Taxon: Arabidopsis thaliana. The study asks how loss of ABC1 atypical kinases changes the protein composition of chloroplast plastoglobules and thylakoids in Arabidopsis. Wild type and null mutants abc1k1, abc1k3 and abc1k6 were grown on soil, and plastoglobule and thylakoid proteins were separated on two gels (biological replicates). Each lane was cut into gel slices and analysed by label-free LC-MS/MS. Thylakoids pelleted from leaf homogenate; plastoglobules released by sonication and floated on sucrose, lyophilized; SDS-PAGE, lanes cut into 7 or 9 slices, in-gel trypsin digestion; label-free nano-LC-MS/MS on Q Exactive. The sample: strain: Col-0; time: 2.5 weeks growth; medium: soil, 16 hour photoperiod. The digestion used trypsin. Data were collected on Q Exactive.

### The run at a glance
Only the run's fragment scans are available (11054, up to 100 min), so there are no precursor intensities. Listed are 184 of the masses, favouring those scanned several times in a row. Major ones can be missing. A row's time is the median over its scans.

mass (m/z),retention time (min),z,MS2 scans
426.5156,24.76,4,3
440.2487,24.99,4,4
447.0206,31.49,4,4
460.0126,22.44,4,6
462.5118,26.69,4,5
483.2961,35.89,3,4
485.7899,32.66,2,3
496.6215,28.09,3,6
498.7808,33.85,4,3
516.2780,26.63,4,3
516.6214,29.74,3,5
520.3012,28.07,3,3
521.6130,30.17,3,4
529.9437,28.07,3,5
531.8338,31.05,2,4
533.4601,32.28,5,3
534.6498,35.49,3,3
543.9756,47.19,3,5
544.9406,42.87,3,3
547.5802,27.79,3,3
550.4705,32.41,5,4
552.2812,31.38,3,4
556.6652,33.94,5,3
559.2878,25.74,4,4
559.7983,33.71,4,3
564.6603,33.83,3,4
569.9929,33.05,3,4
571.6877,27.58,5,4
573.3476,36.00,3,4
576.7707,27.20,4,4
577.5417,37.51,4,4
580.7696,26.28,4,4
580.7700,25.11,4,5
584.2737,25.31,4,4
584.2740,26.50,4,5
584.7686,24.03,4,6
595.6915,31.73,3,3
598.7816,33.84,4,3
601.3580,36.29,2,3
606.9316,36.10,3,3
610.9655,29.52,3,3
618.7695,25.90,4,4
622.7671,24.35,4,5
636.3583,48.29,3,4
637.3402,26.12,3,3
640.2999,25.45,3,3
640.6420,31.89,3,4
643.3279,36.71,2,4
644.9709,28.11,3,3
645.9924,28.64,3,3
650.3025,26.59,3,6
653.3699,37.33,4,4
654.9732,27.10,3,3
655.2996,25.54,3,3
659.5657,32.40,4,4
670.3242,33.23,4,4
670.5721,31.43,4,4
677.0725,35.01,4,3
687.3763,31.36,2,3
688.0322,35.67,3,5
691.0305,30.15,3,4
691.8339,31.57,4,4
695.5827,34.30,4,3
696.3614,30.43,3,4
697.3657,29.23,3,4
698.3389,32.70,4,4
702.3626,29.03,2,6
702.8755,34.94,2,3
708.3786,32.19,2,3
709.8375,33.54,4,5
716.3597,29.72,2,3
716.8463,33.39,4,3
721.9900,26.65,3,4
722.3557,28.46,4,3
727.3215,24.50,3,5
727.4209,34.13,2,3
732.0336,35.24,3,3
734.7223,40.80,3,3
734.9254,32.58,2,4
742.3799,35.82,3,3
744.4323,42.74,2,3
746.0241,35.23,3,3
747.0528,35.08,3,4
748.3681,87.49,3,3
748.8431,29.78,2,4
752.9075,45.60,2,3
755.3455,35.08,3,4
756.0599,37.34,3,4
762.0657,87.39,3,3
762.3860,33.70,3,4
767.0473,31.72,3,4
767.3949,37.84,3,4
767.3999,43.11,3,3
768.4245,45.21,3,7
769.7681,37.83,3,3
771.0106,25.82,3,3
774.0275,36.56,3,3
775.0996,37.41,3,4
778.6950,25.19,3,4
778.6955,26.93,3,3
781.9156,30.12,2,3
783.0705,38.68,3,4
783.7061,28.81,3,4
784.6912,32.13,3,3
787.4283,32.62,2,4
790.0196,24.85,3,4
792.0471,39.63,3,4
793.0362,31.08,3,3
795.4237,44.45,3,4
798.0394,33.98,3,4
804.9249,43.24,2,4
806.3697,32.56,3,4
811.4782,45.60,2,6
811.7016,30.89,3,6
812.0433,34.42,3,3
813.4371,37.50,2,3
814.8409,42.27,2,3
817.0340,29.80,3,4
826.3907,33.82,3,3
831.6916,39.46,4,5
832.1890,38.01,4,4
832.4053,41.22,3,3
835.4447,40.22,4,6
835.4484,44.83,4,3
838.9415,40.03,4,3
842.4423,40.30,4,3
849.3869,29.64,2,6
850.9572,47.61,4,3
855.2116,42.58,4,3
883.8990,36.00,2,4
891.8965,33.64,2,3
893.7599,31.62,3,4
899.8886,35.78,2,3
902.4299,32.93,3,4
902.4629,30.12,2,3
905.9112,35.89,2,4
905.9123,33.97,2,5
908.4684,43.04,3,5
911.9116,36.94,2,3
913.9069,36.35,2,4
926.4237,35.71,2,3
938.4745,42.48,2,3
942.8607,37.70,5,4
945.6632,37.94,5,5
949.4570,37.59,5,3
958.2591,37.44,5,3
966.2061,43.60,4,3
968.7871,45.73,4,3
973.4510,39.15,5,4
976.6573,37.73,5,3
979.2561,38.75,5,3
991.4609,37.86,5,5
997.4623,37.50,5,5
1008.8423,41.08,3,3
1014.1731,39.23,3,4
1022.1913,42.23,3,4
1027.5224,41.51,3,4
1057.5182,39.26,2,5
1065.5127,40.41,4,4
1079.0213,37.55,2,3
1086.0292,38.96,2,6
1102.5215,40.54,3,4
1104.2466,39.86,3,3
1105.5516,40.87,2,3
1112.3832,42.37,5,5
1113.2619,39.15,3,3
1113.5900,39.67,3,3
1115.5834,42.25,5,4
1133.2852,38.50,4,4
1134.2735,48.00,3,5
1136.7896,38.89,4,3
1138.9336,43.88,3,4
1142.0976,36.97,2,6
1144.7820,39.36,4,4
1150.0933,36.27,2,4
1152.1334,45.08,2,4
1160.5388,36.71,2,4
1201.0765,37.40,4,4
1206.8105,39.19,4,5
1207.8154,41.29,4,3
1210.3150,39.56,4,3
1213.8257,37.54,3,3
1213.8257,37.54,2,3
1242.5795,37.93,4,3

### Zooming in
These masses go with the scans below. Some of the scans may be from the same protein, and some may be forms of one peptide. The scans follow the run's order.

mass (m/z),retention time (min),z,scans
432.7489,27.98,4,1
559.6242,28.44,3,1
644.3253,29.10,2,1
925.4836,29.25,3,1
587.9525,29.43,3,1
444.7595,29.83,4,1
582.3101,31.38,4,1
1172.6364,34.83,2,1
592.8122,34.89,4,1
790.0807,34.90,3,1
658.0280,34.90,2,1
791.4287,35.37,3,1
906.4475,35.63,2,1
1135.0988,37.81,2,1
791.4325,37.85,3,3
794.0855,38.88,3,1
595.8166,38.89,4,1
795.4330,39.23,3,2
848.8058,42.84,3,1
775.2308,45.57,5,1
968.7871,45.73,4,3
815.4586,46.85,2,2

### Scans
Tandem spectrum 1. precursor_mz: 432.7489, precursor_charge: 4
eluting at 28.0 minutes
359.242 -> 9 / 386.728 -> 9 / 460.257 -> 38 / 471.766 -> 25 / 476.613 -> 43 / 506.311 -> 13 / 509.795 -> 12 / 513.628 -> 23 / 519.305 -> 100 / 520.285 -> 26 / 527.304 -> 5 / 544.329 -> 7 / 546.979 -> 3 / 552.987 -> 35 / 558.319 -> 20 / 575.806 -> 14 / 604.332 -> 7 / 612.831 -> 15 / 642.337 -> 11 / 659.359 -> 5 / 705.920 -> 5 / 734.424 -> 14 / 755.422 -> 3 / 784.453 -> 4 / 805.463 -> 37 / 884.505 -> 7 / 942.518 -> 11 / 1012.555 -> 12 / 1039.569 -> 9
Assigned peaks:
- y14³⁺, 519.31
- y13³⁺, 476.61
- y8²⁺, 460.26
- y15³⁺, 552.99
- y10²⁺, 558.32
- b12-NH3²⁺, 612.83
- y9²⁺, 509.80
- y6-NH3, 642.34
- y7²⁺, 386.73
- y5, 544.33
- y5-NH3, 527.30
- y6, 659.36
- y7-NH3, 755.42
Top candidate: ATQGRVPVFLDGGVRR
Match probability: 99%
Lower-ranked matches: -
From: (S)-2-hydroxy-acid oxidase (AT9943_LOCUS11023, A0A7G2EKV9)

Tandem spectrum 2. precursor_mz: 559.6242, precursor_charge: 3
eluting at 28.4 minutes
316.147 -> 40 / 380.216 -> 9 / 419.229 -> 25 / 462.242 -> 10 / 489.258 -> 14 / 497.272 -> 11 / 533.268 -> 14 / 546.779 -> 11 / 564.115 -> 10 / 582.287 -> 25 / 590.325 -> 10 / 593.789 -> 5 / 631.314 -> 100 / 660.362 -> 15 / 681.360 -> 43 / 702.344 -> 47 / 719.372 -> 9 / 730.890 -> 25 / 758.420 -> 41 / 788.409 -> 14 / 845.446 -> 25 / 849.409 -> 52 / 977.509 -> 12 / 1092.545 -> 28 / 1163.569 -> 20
Assigned peaks:
- y6, 631.31
- y8, 849.41
- y7, 702.34
- y13²⁺, 681.36
- b3, 316.15
- y10, 1092.55
- y4, 419.23
- y14²⁺, 730.89
- y11²⁺, 582.29
- y11, 1163.57
- y9²⁺, 489.26
- y15²⁺, 788.41
- y9, 977.51
- y10²⁺, 546.78
Top candidate: TDVVVADKFAPDANSK
Match probability: 99%
Lower-ranked matches: -
From: Phosphoglycerate kinase 1, chloroplastic (PGK1, Q9LD57)

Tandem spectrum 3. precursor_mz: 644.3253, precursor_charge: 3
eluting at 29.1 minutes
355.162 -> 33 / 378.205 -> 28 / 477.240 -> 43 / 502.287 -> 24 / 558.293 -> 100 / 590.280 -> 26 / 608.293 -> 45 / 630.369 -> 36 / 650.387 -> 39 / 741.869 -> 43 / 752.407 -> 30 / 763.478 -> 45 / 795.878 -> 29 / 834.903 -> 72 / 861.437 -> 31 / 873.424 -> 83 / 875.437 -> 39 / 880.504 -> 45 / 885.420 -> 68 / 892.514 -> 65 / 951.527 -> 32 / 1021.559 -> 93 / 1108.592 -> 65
Assigned peaks:
- y8, 1021.56
- y15²⁺, 873.42
- y9, 1108.59
- y7, 892.51
- y6, 763.48
- b6, 608.29
- b5, 477.24
- y5, 650.39
- b6-H2O, 590.28
Top candidate: GKGYAMNTSEELEFVKK
Match probability: 99%
Lower-ranked matches: -
From: Bifunctional D-cysteine desulfhydrase/1-aminocyclopropane-1-carboxylate deaminase, mitochondrial (DCD, F4HYF3)

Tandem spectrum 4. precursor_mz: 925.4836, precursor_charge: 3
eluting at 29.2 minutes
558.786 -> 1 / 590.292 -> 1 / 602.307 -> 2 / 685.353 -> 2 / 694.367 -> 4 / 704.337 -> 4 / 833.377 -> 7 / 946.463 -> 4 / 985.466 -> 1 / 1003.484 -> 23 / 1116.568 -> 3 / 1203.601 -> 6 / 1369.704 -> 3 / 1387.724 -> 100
Assigned peaks:
- b12, 1387.72
- b12²⁺, 694.37
- b12-H2O, 1369.70
- b12-H2O²⁺, 685.35
Top candidate: ALMHKTYAARLMGGEASAPATATSVIR
Match probability: 30%
Lower-ranked matches: PRPAAFYTEINTISPIDNNQKEQK [25%]
From: BEACH domain-containing protein A2 (BCHA2, F4JHT3), if the peptide is right

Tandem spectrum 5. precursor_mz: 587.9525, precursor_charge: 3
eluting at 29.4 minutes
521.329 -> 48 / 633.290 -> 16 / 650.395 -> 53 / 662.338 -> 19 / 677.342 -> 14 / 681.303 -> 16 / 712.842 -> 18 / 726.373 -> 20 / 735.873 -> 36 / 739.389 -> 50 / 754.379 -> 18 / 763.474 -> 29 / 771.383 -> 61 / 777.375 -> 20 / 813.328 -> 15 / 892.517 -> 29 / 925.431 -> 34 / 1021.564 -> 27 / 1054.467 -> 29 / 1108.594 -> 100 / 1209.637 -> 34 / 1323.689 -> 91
Relative to scan 3, the neutral mass is about 169.12 Da lighter. Recurring here: that scan's y5, y6, y7, y8 and y9.
Assigned peaks:
- y9, 1108.59
- y11, 1323.69
- y13²⁺, 771.38
- y5, 650.40
- y13-CH4SO²⁺, 739.39
- y12²⁺, 735.87
- y10, 1209.64
- y7, 892.52
- y6, 763.47
- y8, 1021.56
- y11²⁺, 662.34
Top candidate: GYAM[Oxidation]NTSEELEFVKK
Match probability: 99%
Lower-ranked matches: -
From: Bifunctional D-cysteine desulfhydrase/1-aminocyclopropane-1-carboxylate deaminase, mitochondrial (DCD, F4HYF3)

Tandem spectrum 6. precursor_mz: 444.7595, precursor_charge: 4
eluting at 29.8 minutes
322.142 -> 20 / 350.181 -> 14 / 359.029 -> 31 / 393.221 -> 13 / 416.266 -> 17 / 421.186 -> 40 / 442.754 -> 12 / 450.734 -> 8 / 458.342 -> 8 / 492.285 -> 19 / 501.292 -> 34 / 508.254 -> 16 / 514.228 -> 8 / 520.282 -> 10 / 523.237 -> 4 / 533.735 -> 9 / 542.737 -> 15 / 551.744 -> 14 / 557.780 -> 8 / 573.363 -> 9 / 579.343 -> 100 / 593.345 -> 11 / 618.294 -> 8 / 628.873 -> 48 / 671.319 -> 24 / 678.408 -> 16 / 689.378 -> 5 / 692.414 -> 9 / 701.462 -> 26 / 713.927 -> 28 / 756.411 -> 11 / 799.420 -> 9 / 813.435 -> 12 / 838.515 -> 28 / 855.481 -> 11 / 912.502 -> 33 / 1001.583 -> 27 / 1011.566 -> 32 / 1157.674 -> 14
Assigned peaks:
- y10²⁺, 579.34
- y11²⁺, 628.87
- y8²⁺, 501.29
- y13²⁺, 713.93
- y7, 838.52
- y8, 1001.58
- y6, 701.46
- int(SYA), 322.14
- y8-H2O²⁺, 492.29
- y12²⁺, 678.41
- y10, 1157.67
- b5, 520.28
- y5, 573.36
- y4, 458.34
Top candidate: VSYAVVGVYHKDLVVK
Match probability: 99%
Lower-ranked matches: -
From: Anthranilate phosphoribosyltransferase, chloroplastic (PAT1, Q02166)

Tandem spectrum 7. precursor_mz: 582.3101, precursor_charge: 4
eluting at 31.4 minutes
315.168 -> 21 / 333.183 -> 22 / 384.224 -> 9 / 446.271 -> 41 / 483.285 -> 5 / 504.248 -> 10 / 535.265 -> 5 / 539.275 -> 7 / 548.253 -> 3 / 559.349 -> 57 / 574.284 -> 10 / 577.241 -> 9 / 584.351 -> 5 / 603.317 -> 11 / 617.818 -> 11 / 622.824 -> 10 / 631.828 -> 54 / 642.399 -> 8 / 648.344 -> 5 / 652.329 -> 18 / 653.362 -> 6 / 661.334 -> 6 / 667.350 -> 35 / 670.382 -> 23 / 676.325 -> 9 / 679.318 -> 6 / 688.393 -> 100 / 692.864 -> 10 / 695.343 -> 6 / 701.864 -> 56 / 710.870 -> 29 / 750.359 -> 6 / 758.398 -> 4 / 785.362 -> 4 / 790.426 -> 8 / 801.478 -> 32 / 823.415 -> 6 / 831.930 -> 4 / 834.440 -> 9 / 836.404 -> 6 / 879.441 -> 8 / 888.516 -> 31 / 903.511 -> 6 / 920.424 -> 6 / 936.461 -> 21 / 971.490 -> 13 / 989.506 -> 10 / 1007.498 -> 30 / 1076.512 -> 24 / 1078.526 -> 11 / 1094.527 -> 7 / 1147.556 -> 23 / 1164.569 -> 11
Assigned peaks:
- y6, 688.39
- y5, 559.35
- y4, 446.27
- y20³⁺, 667.35
- y7, 801.48
- y8, 888.52
- b16-H2O²⁺, 710.87
- y6-H2O, 670.38
- y3, 333.18
- y3-H2O, 315.17
- b5, 384.22
- b11-H2O²⁺, 539.28
- b6, 483.29
- y19³⁺, 648.34
Top candidate: VGVAGVMSH[Carbamidomethyl]ISTGGGASLELLEGK
Match probability: 35%
Lower-ranked matches: -
From: Phosphoglycerate kinase 1, chloroplastic (PGK1, Q9LD57) (or a close relative), if the peptide is right

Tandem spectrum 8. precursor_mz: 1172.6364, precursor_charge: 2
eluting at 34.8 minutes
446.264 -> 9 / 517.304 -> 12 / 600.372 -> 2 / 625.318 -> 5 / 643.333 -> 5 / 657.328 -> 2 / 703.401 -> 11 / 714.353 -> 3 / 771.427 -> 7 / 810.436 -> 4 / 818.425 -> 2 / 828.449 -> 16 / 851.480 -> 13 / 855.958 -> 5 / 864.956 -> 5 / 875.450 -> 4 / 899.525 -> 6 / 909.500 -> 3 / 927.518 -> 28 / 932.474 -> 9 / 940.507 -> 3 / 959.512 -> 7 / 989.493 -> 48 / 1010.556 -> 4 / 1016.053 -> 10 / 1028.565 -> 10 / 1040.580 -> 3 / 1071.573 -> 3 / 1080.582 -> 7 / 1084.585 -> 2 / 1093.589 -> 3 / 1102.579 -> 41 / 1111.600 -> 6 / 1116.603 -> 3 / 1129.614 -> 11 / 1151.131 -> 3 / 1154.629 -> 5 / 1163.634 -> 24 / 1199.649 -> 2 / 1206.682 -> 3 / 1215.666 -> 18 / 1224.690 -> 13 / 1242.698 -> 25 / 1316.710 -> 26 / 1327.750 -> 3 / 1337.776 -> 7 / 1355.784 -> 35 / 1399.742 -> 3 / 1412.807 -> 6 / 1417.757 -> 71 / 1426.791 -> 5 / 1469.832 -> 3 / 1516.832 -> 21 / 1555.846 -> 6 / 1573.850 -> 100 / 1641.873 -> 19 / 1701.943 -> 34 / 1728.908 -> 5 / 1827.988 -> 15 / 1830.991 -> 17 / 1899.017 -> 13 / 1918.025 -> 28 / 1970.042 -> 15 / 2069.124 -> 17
Assigned peaks:
- y17, 1573.85
- y15, 1417.76
- y11, 989.49
- y12, 1102.58
- b13, 1355.78
- y18, 1701.94
- y20, 1918.03
- b9, 927.52
- y14, 1316.71
- b12, 1242.70
- precursor-H2O²⁺, 1163.63
- y16, 1516.83
- b17, 1641.87
- y13, 1215.67
- b22, 2069.12
- y19, 1830.99
- b8, 828.45
- b19, 1827.99
- b21, 1970.04
- y18²⁺, 851.48
- b12-H2O, 1224.69
- b20, 1899.02
- y5, 517.30
- y7, 703.40
- b11, 1129.61
- b10, 1028.57
- y21²⁺, 1016.05
- y10, 932.47
- y4, 446.26
- y20²⁺, 959.51
- b7, 771.43
- b13-H2O, 1337.78
- y22²⁺, 1080.58
- a9, 899.53
- y17-H2O, 1555.85
- b14, 1412.81
- b11-H2O, 1111.60
- b6, 643.33
- b18, 1728.91
- b18²⁺, 864.96
- b18-H2O²⁺, 855.96
- b6-H2O, 625.32
- y9, 875.45
- b8-H2O, 810.44
- b10-H2O, 1010.56
- b15, 1469.83
- y15-H2O, 1399.74
- y22-H2O²⁺, 1071.57
- b9-H2O, 909.50
- y8, 818.43
Top candidate: LAELSEKGVTTIIGGGDSVAAVEK
Match probability: 99%
Lower-ranked matches: -
From: Phosphoglycerate kinase 1, chloroplastic (PGK1, Q9LD57)

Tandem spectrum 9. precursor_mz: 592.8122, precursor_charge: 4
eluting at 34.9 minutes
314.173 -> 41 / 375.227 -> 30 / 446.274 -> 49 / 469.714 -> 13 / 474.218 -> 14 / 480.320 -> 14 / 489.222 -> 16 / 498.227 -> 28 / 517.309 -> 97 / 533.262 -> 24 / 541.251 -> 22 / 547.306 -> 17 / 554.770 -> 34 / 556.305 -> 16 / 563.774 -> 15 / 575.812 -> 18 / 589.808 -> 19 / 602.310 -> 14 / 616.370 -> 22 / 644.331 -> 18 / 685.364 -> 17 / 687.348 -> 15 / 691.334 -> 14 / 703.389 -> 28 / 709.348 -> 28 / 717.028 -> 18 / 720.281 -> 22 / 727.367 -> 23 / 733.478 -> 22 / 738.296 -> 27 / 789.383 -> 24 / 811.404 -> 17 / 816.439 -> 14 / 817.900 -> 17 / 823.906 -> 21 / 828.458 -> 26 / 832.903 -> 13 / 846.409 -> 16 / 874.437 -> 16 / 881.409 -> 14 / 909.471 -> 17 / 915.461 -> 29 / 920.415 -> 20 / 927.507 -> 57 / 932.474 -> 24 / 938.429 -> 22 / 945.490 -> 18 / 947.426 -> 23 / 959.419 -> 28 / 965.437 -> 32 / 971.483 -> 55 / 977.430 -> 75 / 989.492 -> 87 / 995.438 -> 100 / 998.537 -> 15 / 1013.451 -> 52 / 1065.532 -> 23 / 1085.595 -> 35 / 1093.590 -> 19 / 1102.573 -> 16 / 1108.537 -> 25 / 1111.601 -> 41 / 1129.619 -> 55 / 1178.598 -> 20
Assigned peaks:
- y11-H2O, 995.44
- y5, 517.31
- b9, 927.51
- y20²⁺, 971.48
- b11, 1129.62
- y11, 1013.45
- b11-H2O, 1111.60
- b3, 314.17
- y12-H2O²⁺, 554.77
- y3, 375.23
- y11-H2O²⁺, 498.23
- y7, 703.39
- b8, 828.46
- y12-H2O, 1108.54
- y10-H2O, 938.43
- y6, 616.37
- b23-H2O²⁺, 1102.57
- b11-H2O²⁺, 556.31
- y12²⁺, 563.77
- y9-H2O, 881.41
- y10-H2O²⁺, 469.71
Top candidate: LAELSEKGVTTIIGGGDSVAAVEK with an aluminium ion in place of three protons (+23.958 Da); the site is not settled
Match probability: 40%
Lower-ranked matches: -
From: Phosphoglycerate kinase 1, chloroplastic (PGK1, Q9LD57), if the peptide is right

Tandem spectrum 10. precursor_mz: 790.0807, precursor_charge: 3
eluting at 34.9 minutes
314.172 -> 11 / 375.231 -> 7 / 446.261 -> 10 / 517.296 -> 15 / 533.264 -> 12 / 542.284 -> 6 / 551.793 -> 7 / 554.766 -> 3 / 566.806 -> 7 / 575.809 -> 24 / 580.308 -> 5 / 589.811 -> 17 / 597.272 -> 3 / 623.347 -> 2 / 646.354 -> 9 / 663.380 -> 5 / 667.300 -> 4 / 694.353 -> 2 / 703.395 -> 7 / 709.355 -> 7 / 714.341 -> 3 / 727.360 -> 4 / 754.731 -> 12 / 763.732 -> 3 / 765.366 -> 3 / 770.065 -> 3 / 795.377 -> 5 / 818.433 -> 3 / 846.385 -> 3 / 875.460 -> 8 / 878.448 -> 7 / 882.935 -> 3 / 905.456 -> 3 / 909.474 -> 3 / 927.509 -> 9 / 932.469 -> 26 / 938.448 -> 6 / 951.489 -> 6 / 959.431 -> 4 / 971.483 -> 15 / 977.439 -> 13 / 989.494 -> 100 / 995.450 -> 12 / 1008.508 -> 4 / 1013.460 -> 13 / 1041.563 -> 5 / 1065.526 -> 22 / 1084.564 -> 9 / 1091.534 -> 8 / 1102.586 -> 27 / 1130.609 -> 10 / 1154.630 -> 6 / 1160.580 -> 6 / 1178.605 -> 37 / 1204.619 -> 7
Against scan 8, this peptide measures about 23.96 Da heavier. Recurring here: scan 8's y4, y5, y7, y8, y9, y10, y11 and y12. Shifted by that mass, divided by the ion's charge: that scan's b6 to 667.30, b7 to 795.38, b9 to 951.49, y20²⁺ to 971.48.
Assigned peaks:
- y11, 989.49
- y12, 1102.59
- y10, 932.47
- y5, 517.30
- y20²⁺, 971.48
- b3, 314.17
- y4, 446.26
- y12-H2O, 1084.56
- y9, 875.46
- y12²⁺, 551.79
- y7, 703.40
- y3, 375.23
- b9, 951.49
- b7, 795.38
- b6, 667.30
- y8, 818.43
Top candidate: LAELSEKGVTTIIGGGDSVAAVEK with an aluminium ion in place of three protons (+23.958 Da); the site is not settled
Match probability: 90%
Lower-ranked matches: -
From: Phosphoglycerate kinase 1, chloroplastic (PGK1, Q9LD57)

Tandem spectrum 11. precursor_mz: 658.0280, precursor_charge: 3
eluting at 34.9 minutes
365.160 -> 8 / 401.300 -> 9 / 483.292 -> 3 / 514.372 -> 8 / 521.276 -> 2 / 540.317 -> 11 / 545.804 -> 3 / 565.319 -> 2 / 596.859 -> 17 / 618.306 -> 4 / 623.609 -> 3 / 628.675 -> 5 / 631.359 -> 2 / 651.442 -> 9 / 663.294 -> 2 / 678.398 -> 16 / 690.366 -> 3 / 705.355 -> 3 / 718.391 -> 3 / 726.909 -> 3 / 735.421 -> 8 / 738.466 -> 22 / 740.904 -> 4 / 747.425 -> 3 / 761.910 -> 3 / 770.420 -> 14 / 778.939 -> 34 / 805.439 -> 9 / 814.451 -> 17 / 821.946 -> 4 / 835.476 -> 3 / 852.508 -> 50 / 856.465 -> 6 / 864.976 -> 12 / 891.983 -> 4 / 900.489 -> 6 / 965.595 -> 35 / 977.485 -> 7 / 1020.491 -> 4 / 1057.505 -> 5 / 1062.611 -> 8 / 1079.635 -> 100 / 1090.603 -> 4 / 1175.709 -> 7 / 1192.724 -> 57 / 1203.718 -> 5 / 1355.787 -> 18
Assigned peaks:
- y9, 1079.64
- y10, 1192.72
- y7, 852.51
- y8, 965.60
- y13²⁺, 778.94
- y6, 738.47
- y11, 1355.79
- y14²⁺, 814.45
- y10²⁺, 596.86
- y11²⁺, 678.40
- y13-NH3²⁺, 770.42
- y15²⁺, 864.98
- y9²⁺, 540.32
- y14-H2O²⁺, 805.44
- y5, 651.44
- y9-NH3, 1062.61
- y12²⁺, 735.42
- y4, 514.37
- y10-NH3, 1175.71
- y15-NH3²⁺, 856.47
- y16²⁺, 900.49
- y16-NH3²⁺, 891.98
- y7-NH3, 835.48
- y8²⁺, 483.29
- y12-NH3²⁺, 726.91
Top candidate: ATATASNYLNLNSHLILR
Match probability: 99%
Lower-ranked matches: -
From: Bifunctional D-cysteine desulfhydrase/1-aminocyclopropane-1-carboxylate deaminase, mitochondrial (DCD, F4HYF3)

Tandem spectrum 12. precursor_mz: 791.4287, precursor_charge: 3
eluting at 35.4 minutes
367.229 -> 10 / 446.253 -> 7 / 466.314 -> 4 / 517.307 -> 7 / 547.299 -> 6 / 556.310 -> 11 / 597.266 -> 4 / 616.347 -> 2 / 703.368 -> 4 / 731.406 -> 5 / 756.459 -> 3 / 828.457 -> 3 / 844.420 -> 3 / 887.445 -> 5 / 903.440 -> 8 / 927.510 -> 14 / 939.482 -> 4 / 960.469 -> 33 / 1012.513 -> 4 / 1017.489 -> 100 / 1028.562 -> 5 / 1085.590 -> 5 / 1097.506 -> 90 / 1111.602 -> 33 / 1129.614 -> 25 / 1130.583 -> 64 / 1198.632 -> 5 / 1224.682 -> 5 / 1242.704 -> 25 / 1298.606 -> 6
Assigned peaks:
- y11, 1017.49
- y12, 1130.58
- y10, 960.47
- b11-H2O, 1111.60
- b12, 1242.70
- b11, 1129.61
- b9, 927.51
- b11-H2O²⁺, 556.31
- y9, 903.44
- y4, 446.25
- y5, 517.31
- b10, 1028.56
- b12-H2O, 1224.68
- y7, 731.41
- y22-H2O²⁺, 1085.59
- b8, 828.46
Top candidate: LAELSEKGVTTIIGGGDS[Formyl]VAAVEK
Match probability: 40%
Lower-ranked matches: -
From: Phosphoglycerate kinase 1, chloroplastic (PGK1, Q9LD57), if the peptide is right

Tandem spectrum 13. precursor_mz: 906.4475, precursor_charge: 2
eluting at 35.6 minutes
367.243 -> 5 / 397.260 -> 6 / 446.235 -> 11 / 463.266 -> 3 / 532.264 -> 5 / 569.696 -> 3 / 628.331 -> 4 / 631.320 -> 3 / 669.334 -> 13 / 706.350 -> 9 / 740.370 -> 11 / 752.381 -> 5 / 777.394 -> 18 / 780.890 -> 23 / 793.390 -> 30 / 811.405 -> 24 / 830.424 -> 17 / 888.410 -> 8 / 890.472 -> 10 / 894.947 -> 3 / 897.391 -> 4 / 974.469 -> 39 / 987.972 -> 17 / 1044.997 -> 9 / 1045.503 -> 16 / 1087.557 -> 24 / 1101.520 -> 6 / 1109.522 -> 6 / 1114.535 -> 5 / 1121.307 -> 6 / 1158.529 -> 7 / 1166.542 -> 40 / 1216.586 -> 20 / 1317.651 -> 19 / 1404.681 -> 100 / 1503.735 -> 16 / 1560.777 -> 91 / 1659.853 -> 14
Assigned peaks: no ion series assigned
Top candidate: not identified

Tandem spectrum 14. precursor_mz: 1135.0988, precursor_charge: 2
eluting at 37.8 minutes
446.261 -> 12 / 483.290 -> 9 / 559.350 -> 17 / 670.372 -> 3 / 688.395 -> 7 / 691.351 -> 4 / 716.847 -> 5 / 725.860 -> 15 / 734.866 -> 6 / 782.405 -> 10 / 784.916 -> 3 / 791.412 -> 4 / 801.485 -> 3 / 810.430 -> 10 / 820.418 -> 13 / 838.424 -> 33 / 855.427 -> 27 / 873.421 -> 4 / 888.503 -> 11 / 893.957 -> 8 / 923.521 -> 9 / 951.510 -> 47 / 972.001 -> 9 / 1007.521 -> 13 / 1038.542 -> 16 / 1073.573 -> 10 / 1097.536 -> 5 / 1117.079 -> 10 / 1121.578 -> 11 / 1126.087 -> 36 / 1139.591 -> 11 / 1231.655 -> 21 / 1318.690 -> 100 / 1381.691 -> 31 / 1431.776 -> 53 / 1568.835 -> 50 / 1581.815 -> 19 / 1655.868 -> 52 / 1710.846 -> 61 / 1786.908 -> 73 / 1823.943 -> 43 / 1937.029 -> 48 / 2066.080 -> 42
Assigned peaks:
- y14, 1318.69
- y18, 1786.91
- b19, 1710.85
- y15, 1431.78
- y17, 1655.87
- y16, 1568.84
- b21, 1937.03
- b10, 951.51
- b20, 1823.94
- b22, 2066.08
- precursor-H2O²⁺, 1126.09
- b9, 838.42
- b16, 1381.69
- y13, 1231.66
- b18, 1581.82
- y5, 559.35
- b11, 1038.54
- b17-H2O²⁺, 725.86
- y21²⁺, 1007.52
- b9-H2O, 820.42
- y4, 446.26
- y8, 888.50
- b12, 1139.59
- b12-H2O, 1121.58
- y11, 1073.57
- a9, 810.43
- b18-H2O²⁺, 782.41
- a10, 923.52
- b6, 483.29
- y20²⁺, 972.00
- y18²⁺, 893.96
- y6, 688.40
- b17²⁺, 734.87
- b16²⁺, 691.35
- b18²⁺, 791.41
- y7, 801.49
- y16²⁺, 784.92
- y6-H2O, 670.37
Top candidate: VGVAGVMSHISTGGGASLELLEGK
Match probability: 99%
Lower-ranked matches: -
From: Phosphoglycerate kinase 1, chloroplastic (PGK1, Q9LD57) (or a close relative)

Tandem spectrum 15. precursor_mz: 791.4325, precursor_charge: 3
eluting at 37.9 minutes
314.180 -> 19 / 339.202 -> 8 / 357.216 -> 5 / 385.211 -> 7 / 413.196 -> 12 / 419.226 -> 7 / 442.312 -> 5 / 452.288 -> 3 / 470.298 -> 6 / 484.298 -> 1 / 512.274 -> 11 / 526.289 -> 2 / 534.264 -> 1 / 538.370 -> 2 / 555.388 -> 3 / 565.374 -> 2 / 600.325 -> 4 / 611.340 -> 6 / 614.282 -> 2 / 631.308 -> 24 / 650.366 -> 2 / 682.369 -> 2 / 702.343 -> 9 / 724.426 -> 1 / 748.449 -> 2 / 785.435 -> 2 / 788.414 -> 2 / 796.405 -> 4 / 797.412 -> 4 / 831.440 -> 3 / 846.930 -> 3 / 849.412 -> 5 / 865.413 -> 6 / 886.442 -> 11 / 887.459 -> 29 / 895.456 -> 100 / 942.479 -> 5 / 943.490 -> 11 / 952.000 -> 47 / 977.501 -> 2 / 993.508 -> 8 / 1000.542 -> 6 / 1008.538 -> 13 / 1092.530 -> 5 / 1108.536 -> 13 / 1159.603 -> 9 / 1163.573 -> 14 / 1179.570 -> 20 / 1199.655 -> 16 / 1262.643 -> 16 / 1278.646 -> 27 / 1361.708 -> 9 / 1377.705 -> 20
Assigned peaks:
- y17²⁺, 895.46
- y18²⁺, 952.00
- y6, 631.31
- y12, 1262.64
- y11, 1163.57
- y19²⁺, 1008.54
- y18-NH3²⁺, 943.49
- y17-H2O²⁺, 886.44
- y7, 702.34
- y13, 1361.71
- b4-H2O, 339.20
- y4, 419.23
- int(VVAD), 385.21
- b5, 470.30
- b4, 357.22
- y8, 849.41
- y10, 1092.53
- b5-H2O, 452.29
- precursor-H2O³⁺, 785.44
- y6-NH3, 614.28
- y9, 977.50
- y15²⁺, 788.41
- b6-H2O, 565.37
Top candidate: GVSLLLP[Oxidation]TDVVVADKFAPDANSK
Match probability: 25%
Lower-ranked matches: -
From: Phosphoglycerate kinase 1, chloroplastic (PGK1, Q9LD57), if the peptide is right

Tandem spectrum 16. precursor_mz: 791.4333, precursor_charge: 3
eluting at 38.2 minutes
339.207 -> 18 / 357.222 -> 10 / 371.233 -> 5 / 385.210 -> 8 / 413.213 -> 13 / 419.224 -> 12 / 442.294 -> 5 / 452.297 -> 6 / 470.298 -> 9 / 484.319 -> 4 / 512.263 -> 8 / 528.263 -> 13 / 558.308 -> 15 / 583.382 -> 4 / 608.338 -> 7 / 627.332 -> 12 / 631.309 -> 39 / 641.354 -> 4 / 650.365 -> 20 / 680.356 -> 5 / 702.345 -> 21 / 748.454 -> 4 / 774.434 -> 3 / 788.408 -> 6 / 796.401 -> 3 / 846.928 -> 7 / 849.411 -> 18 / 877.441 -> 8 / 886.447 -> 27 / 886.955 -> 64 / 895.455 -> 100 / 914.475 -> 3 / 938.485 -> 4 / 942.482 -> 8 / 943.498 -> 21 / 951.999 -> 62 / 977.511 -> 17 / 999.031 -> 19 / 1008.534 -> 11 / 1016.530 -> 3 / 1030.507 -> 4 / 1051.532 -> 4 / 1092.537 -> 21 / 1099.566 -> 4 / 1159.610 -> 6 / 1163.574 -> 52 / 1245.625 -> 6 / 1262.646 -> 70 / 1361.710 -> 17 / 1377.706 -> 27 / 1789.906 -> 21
Assigned peaks:
- y17²⁺, 895.46
- y12, 1262.65
- y18²⁺, 952.00
- y11, 1163.57
- y6, 631.31
- y17-H2O²⁺, 886.45
- y10, 1092.54
- y7, 702.35
- y17, 1789.91
- y8, 849.41
- b4-H2O, 339.21
- y9, 977.51
- y13, 1361.71
- y4, 419.22
- y19²⁺, 1008.53
- b5, 470.30
- int(VVAD), 385.21
- y15²⁺, 788.41
- y12-NH3, 1245.63
- b6, 583.38
Top candidate: GVSLLLP[Oxidation]TDVVVADKFAPDANSK
Match probability: 45%
Lower-ranked matches: -
From: Phosphoglycerate kinase 1, chloroplastic (PGK1, Q9LD57), if the peptide is right

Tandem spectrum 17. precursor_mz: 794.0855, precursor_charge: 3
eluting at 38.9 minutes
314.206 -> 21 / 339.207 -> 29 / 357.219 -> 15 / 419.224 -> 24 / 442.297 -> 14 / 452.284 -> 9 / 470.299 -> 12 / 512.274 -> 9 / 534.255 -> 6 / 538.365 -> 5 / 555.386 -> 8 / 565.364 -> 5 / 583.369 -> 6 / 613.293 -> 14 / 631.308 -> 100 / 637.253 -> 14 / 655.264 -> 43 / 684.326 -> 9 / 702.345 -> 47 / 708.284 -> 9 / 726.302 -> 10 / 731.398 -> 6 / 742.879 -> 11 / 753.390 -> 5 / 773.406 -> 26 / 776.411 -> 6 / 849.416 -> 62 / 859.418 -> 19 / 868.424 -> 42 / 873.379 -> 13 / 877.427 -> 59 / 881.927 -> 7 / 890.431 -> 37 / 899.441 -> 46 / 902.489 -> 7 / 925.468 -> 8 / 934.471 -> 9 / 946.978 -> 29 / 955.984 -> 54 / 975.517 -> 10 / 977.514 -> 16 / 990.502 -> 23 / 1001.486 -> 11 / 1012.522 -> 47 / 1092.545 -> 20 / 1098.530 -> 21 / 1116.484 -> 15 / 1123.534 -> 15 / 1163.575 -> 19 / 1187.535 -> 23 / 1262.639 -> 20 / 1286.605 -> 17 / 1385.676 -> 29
Compared with scan 2, the neutral mass is about 703.38 Da heavier. The peaks in common include that scan's y4, y6, y7, y8 and y9.
Assigned peaks:
- y6, 631.31
- y8, 849.42
- y18²⁺, 955.98
- y7, 702.35
- y19²⁺, 1012.52
- y17²⁺, 899.44
- y17-H2O²⁺, 890.43
- b4-H2O, 339.21
- y13, 1385.68
- y18-H2O²⁺, 946.98
- y4, 419.22
- y11, 1187.54
- y12, 1286.61
- y9, 977.51
- y10, 1116.48
- b4, 357.22
- y6-H2O, 613.29
- b5, 470.30
- y14²⁺, 742.88
- b5-H2O, 452.28
- int(PTDVV), 512.27
- y7-H2O, 684.33
- y5, 534.26
Top candidate: GVSLLLPTDVVVADKFAPDANSK and an aluminium ion in place of three protons (+23.958 Da), position not fixed by the fragments
Match probability: 90%
Lower-ranked matches: -
From: Phosphoglycerate kinase 1, chloroplastic (PGK1, Q9LD57)

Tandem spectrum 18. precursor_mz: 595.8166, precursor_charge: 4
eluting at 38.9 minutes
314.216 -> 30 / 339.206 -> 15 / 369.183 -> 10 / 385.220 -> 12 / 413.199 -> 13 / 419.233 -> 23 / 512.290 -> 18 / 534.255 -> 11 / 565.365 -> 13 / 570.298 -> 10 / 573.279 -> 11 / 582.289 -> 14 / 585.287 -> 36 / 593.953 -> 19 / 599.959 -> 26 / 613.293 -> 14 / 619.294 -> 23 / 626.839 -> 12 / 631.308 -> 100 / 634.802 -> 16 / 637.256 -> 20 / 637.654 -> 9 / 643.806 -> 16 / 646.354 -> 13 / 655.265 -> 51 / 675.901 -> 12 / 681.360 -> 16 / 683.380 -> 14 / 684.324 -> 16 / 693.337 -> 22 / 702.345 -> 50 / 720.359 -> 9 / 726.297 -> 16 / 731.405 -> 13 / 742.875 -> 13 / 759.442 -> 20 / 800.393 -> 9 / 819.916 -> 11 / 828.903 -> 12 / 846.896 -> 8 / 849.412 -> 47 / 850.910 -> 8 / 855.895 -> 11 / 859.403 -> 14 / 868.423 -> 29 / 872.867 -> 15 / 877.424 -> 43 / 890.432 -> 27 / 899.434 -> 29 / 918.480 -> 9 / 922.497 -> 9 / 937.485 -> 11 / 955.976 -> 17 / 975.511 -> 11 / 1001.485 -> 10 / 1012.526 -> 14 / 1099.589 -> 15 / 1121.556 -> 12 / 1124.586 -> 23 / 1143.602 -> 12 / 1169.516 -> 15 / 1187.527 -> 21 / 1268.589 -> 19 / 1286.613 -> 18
Same neutral mass as scan 17, at another charge and at about the same time. The peaks in common include scan 17's y7, y8, y11, y12, y14²⁺, y17²⁺, y18²⁺ and y19²⁺.
Assigned peaks:
- y6, 631.31
- y7, 702.35
- y8, 849.41
- y17²⁺, 899.43
- y17-H2O²⁺, 890.43
- y17³⁺, 599.96
- y4, 419.23
- y13²⁺, 693.34
- y11, 1187.53
- y12-H2O, 1268.59
- y12, 1286.61
- y18²⁺, 955.98
- y12-H2O²⁺, 634.80
- y7-H2O, 684.32
- y12²⁺, 643.81
- b4-H2O, 339.21
- y11-H2O, 1169.52
- y6-H2O, 613.29
- y19²⁺, 1012.53
- b6-H2O, 565.37
- y14²⁺, 742.88
- y5, 534.26
- y18³⁺, 637.65
- y15²⁺, 800.39
- y16²⁺, 850.91
Top candidate: GVSLLLPTDVVVADKFAPDANSK, carrying an aluminium ion in place of three protons (+23.958 Da) at an undetermined site
Match probability: 90%
Lower-ranked matches: -
From: Phosphoglycerate kinase 1, chloroplastic (PGK1, Q9LD57)

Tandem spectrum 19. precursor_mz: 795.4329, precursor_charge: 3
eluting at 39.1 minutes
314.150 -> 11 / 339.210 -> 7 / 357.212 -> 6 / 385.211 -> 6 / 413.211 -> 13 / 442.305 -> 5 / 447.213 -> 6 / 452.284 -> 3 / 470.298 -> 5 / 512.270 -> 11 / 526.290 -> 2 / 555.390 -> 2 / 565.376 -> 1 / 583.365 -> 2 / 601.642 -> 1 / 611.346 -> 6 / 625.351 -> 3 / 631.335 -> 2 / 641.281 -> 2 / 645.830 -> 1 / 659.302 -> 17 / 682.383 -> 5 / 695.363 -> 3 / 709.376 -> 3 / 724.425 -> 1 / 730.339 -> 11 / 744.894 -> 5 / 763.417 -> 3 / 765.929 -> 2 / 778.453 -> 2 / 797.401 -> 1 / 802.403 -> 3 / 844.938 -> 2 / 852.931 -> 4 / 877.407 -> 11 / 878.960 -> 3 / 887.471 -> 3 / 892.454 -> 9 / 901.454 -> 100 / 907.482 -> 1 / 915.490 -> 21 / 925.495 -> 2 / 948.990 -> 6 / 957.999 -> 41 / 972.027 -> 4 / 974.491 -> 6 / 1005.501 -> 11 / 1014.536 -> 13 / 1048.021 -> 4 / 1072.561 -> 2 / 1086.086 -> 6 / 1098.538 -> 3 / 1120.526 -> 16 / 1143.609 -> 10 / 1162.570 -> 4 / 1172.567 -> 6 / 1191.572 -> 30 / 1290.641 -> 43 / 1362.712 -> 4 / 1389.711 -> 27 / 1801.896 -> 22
Compared with scan 18, this peptide measures about 4.04 Da heavier. Moved by the same mass, divided by the ion's charge: scan 18's y11 to 1191.57, y12 to 1290.64, y12²⁺ to 645.83, y13²⁺ to 695.36, y14²⁺ to 744.89.
Assigned peaks:
- y17²⁺, 901.45
- y12, 1290.64
- y18²⁺, 958.00
- y11, 1191.57
- y13, 1389.71
- y17, 1801.90
- y6, 659.30
- y10, 1120.53
- y19²⁺, 1014.54
- y9, 1005.50
- y8, 877.41
- y7, 730.34
- int(PTDVV), 512.27
- y17-H2O²⁺, 892.45
- int(PTDVVV), 611.35
- int(VVAD), 385.21
- y18-H2O²⁺, 948.99
- y4, 447.21
- b4, 357.21
- a5, 442.31
- b5, 470.30
- y14²⁺, 744.89
- y16²⁺, 852.93
- b5-H2O, 452.28
- y15²⁺, 802.40
- y13²⁺, 695.36
- y6-H2O, 641.28
- b6-H2O, 565.38
- y12²⁺, 645.83
Top candidate: GVSLLLPTDVVVADKFAPDANS[Formyl]K
Match probability: 85%
Lower-ranked matches: -
From: Phosphoglycerate kinase 1, chloroplastic (PGK1, Q9LD57)

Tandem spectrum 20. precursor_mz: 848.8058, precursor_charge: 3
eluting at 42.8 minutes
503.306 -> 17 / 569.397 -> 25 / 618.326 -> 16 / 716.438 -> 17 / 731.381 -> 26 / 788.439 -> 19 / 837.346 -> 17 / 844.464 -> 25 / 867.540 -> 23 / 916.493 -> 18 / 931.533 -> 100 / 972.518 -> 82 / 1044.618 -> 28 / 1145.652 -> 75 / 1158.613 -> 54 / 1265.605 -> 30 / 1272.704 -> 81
Assigned peaks:
- y8, 931.53
- b8, 972.52
- precursor²⁺, 1272.70
- y10, 1145.65
- b9, 1158.61
- y9, 1044.62
- b6, 731.38
- b7, 844.46
- y5, 569.40
- y8-CH4SO, 867.54
- y6, 716.44
Top candidate: TLSWKDIQWLQTITNM[Oxidation]PILVK
Match probability: 90%
Lower-ranked matches: -
From: (S)-2-hydroxy-acid oxidase (AT9943_LOCUS11023, A0A7G2EKV9)

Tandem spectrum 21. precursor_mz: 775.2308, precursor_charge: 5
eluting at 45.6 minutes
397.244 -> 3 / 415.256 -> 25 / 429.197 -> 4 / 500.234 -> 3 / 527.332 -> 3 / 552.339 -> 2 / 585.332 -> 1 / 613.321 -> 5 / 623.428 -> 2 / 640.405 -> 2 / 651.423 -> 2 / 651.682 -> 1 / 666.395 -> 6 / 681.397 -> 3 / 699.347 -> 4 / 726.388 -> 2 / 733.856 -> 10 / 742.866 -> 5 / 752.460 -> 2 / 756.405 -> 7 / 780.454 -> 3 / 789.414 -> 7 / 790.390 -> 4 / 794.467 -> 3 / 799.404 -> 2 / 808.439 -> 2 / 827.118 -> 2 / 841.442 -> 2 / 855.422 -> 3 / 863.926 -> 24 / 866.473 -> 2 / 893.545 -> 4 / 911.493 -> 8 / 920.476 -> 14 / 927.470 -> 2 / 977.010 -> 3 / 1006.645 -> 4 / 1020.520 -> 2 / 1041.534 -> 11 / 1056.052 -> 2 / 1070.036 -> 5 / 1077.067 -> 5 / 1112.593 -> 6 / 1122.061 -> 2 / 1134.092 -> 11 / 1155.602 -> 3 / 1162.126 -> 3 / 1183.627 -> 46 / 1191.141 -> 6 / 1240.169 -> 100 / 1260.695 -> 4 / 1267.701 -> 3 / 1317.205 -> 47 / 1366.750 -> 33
Assigned peaks:
- b26²⁺, 1240.17
- b28²⁺, 1317.21
- b25²⁺, 1183.63
- b29²⁺, 1366.75
- y4, 415.26
- b19²⁺, 863.93
- b20²⁺, 920.48
- b22²⁺, 1041.53
- b24²⁺, 1134.09
- b17-H2O²⁺, 733.86
- b29³⁺, 911.49
- b25³⁺, 789.41
- b24³⁺, 756.41
- b23²⁺, 1070.04
- b17²⁺, 742.87
- b16²⁺, 699.35
- int(ALDE), 429.20
- b18-H2O²⁺, 790.39
- b21²⁺, 977.01
- y4-H2O, 397.24
- b12, 1155.60
- b26³⁺, 827.12
- b18²⁺, 799.40
Top candidate: VGVAGVM[Oxidation]SHISTGGGASLELLEGKVLPGVIALDEAIPVTV
Match probability: 90%
Lower-ranked matches: -
From: Phosphoglycerate kinase 1, chloroplastic (PGK1, Q9LD57)

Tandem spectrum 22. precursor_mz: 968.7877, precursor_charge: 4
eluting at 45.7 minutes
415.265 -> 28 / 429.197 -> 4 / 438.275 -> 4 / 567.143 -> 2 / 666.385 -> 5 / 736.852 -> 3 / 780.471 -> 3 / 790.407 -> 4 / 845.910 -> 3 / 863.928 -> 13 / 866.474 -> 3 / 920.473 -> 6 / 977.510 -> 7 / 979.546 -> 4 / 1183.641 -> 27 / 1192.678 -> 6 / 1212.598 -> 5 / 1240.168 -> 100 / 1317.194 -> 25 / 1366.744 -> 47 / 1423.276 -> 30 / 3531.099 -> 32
Same neutral mass as scan 21, at another charge and at about the same time. Shared peaks include scan 21's b19²⁺, b20²⁺, b25²⁺, b26²⁺, b28²⁺ and b29²⁺.
Assigned peaks:
- b26²⁺, 1240.17
- b29²⁺, 1366.74
- b30²⁺, 1423.28
- b25²⁺, 1183.64
- b28²⁺, 1317.19
- b19²⁺, 863.93
- b20²⁺, 920.47
- b13, 1212.60
- int(ALDE), 429.20
- int(PGVIA), 438.28
- b18-H2O²⁺, 790.41
Top candidate: VGVAGVM[Oxidation]SHISTGGGASLELLEGKVLPGVIALDEAIPVTV
Match probability: 60%
Lower-ranked matches: -
From: Phosphoglycerate kinase 1, chloroplastic (PGK1, Q9LD57), if the peptide is right

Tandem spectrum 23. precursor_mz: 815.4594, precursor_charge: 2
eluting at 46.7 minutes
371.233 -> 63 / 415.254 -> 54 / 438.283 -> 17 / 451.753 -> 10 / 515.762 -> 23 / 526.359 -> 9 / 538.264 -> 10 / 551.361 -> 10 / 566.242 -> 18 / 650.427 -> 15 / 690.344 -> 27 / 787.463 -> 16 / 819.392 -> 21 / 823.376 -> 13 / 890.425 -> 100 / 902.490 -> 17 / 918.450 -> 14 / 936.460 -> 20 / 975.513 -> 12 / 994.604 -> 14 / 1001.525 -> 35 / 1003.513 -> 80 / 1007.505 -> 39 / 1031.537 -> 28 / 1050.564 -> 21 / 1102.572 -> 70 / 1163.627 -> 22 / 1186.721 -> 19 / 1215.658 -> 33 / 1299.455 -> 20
Assigned peaks:
- b11, 1102.57
- y4, 415.25
- b12, 1215.66
- b10, 1031.54
- b9, 902.49
- b7, 650.43
Top candidate: VLPGVIALDEAIPVTV, carrying an aluminium ion in place of three protons (+23.958 Da) at an undetermined site
Match probability: 40%
Lower-ranked matches: -
From: Phosphoglycerate kinase 1, chloroplastic (PGK1, Q9LD57), if the peptide is right

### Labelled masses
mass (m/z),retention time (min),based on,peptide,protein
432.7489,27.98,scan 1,ATQGRVPVFLDGGVRR,(S)-2-hydroxy-acid oxidase (A0A7G2EKV9)
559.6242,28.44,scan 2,TDVVVADKFAPDANSK,PGK1
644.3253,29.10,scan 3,GKGYAMNTSEELEFVKK,DCD
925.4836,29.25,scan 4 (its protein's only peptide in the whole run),ALMHKTYAARLMGGEASAPATATSVIR (only a guess),"BCHA2, if the peptide is right (rests on one peptide)"
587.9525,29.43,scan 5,GYAM[Oxidation]NTSEELEFVKK,DCD
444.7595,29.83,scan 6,VSYAVVGVYHKDLVVK,PAT1
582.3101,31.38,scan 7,VGVAGVMSH[Carbamidomethyl]ISTGGGASLELLEGK (only a guess),"PGK1 (or a close relative), if the peptide is right"
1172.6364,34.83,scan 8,LAELSEKGVTTIIGGGDSVAAVEK,PGK1
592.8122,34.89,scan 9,LAELSEKGVTTIIGGGDSVAAVEK with an aluminium ion in place of three protons (+23.958 Da); the site is not settled (only a guess),"PGK1, if the peptide is right"
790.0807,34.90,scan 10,"LAELSEKGVTTIIGGGDSVAAVEK, carrying an aluminium ion in place of three protons (+23.958 Da) at an undetermined site",PGK1
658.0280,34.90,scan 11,ATATASNYLNLNSHLILR,DCD
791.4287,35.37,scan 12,LAELSEKGVTTIIGGGDS[Formyl]VAAVEK (only a guess),"PGK1, if the peptide is right"
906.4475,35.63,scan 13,unknown,-
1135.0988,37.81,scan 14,VGVAGVMSHISTGGGASLELLEGK,PGK1 (or a close relative)
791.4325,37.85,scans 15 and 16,GVSLLLP[Oxidation]TDVVVADKFAPDANSK (only a guess),"PGK1, if the peptide is right"
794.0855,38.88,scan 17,"GVSLLLPTDVVVADKFAPDANSK plus an aluminium ion in place of three protons (+23.958 Da), site not determined",PGK1
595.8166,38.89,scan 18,"GVSLLLPTDVVVADKFAPDANSK and an aluminium ion in place of three protons (+23.958 Da), position not fixed by the fragments",PGK1
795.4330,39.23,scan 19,GVSLLLPTDVVVADKFAPDANS[Formyl]K,PGK1
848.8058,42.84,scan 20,TLSWKDIQWLQTITNM[Oxidation]PILVK,(S)-2-hydroxy-acid oxidase (A0A7G2EKV9)
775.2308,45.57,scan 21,VGVAGVM[Oxidation]SHISTGGGASLELLEGKVLPGVIALDEAIPVTV,PGK1
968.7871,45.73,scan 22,VGVAGVM[Oxidation]SHISTGGGASLELLEGKVLPGVIALDEAIPVTV (uncertain),"PGK1, if the peptide is right"
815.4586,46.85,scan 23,"VLPGVIALDEAIPVTV and an aluminium ion in place of three protons (+23.958 Da), position not fixed by the fragments (only a guess)","PGK1, if the peptide is right"

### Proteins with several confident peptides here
- Scans 1 and 20: 2 peptides of (S)-2-hydroxy-acid oxidase (AT9943_LOCUS11023, A0A7G2EKV9). These scans cover residues 210-230 and 275-290 of its 744 residues.
- Scans 2, 8, 10, 14, 17, 18, 19 and 21: 5 peptides of Phosphoglycerate kinase 1, chloroplastic (PGK1, Q9LD57). These scans cover residues 337-359 and 418-481 of its 481 residues. 1 of the peptides could also come from a close relative. Scans 7, 9, 12, 15, 16, 22 and 23 may belong here too.
- Scans 3, 5 and 11: 3 peptides of Bifunctional D-cysteine desulfhydrase/1-aminocyclopropane-1-carboxylate deaminase, mitochondrial (DCD, F4HYF3). These scans cover residues 125-142 and 304-320 of its 401 residues.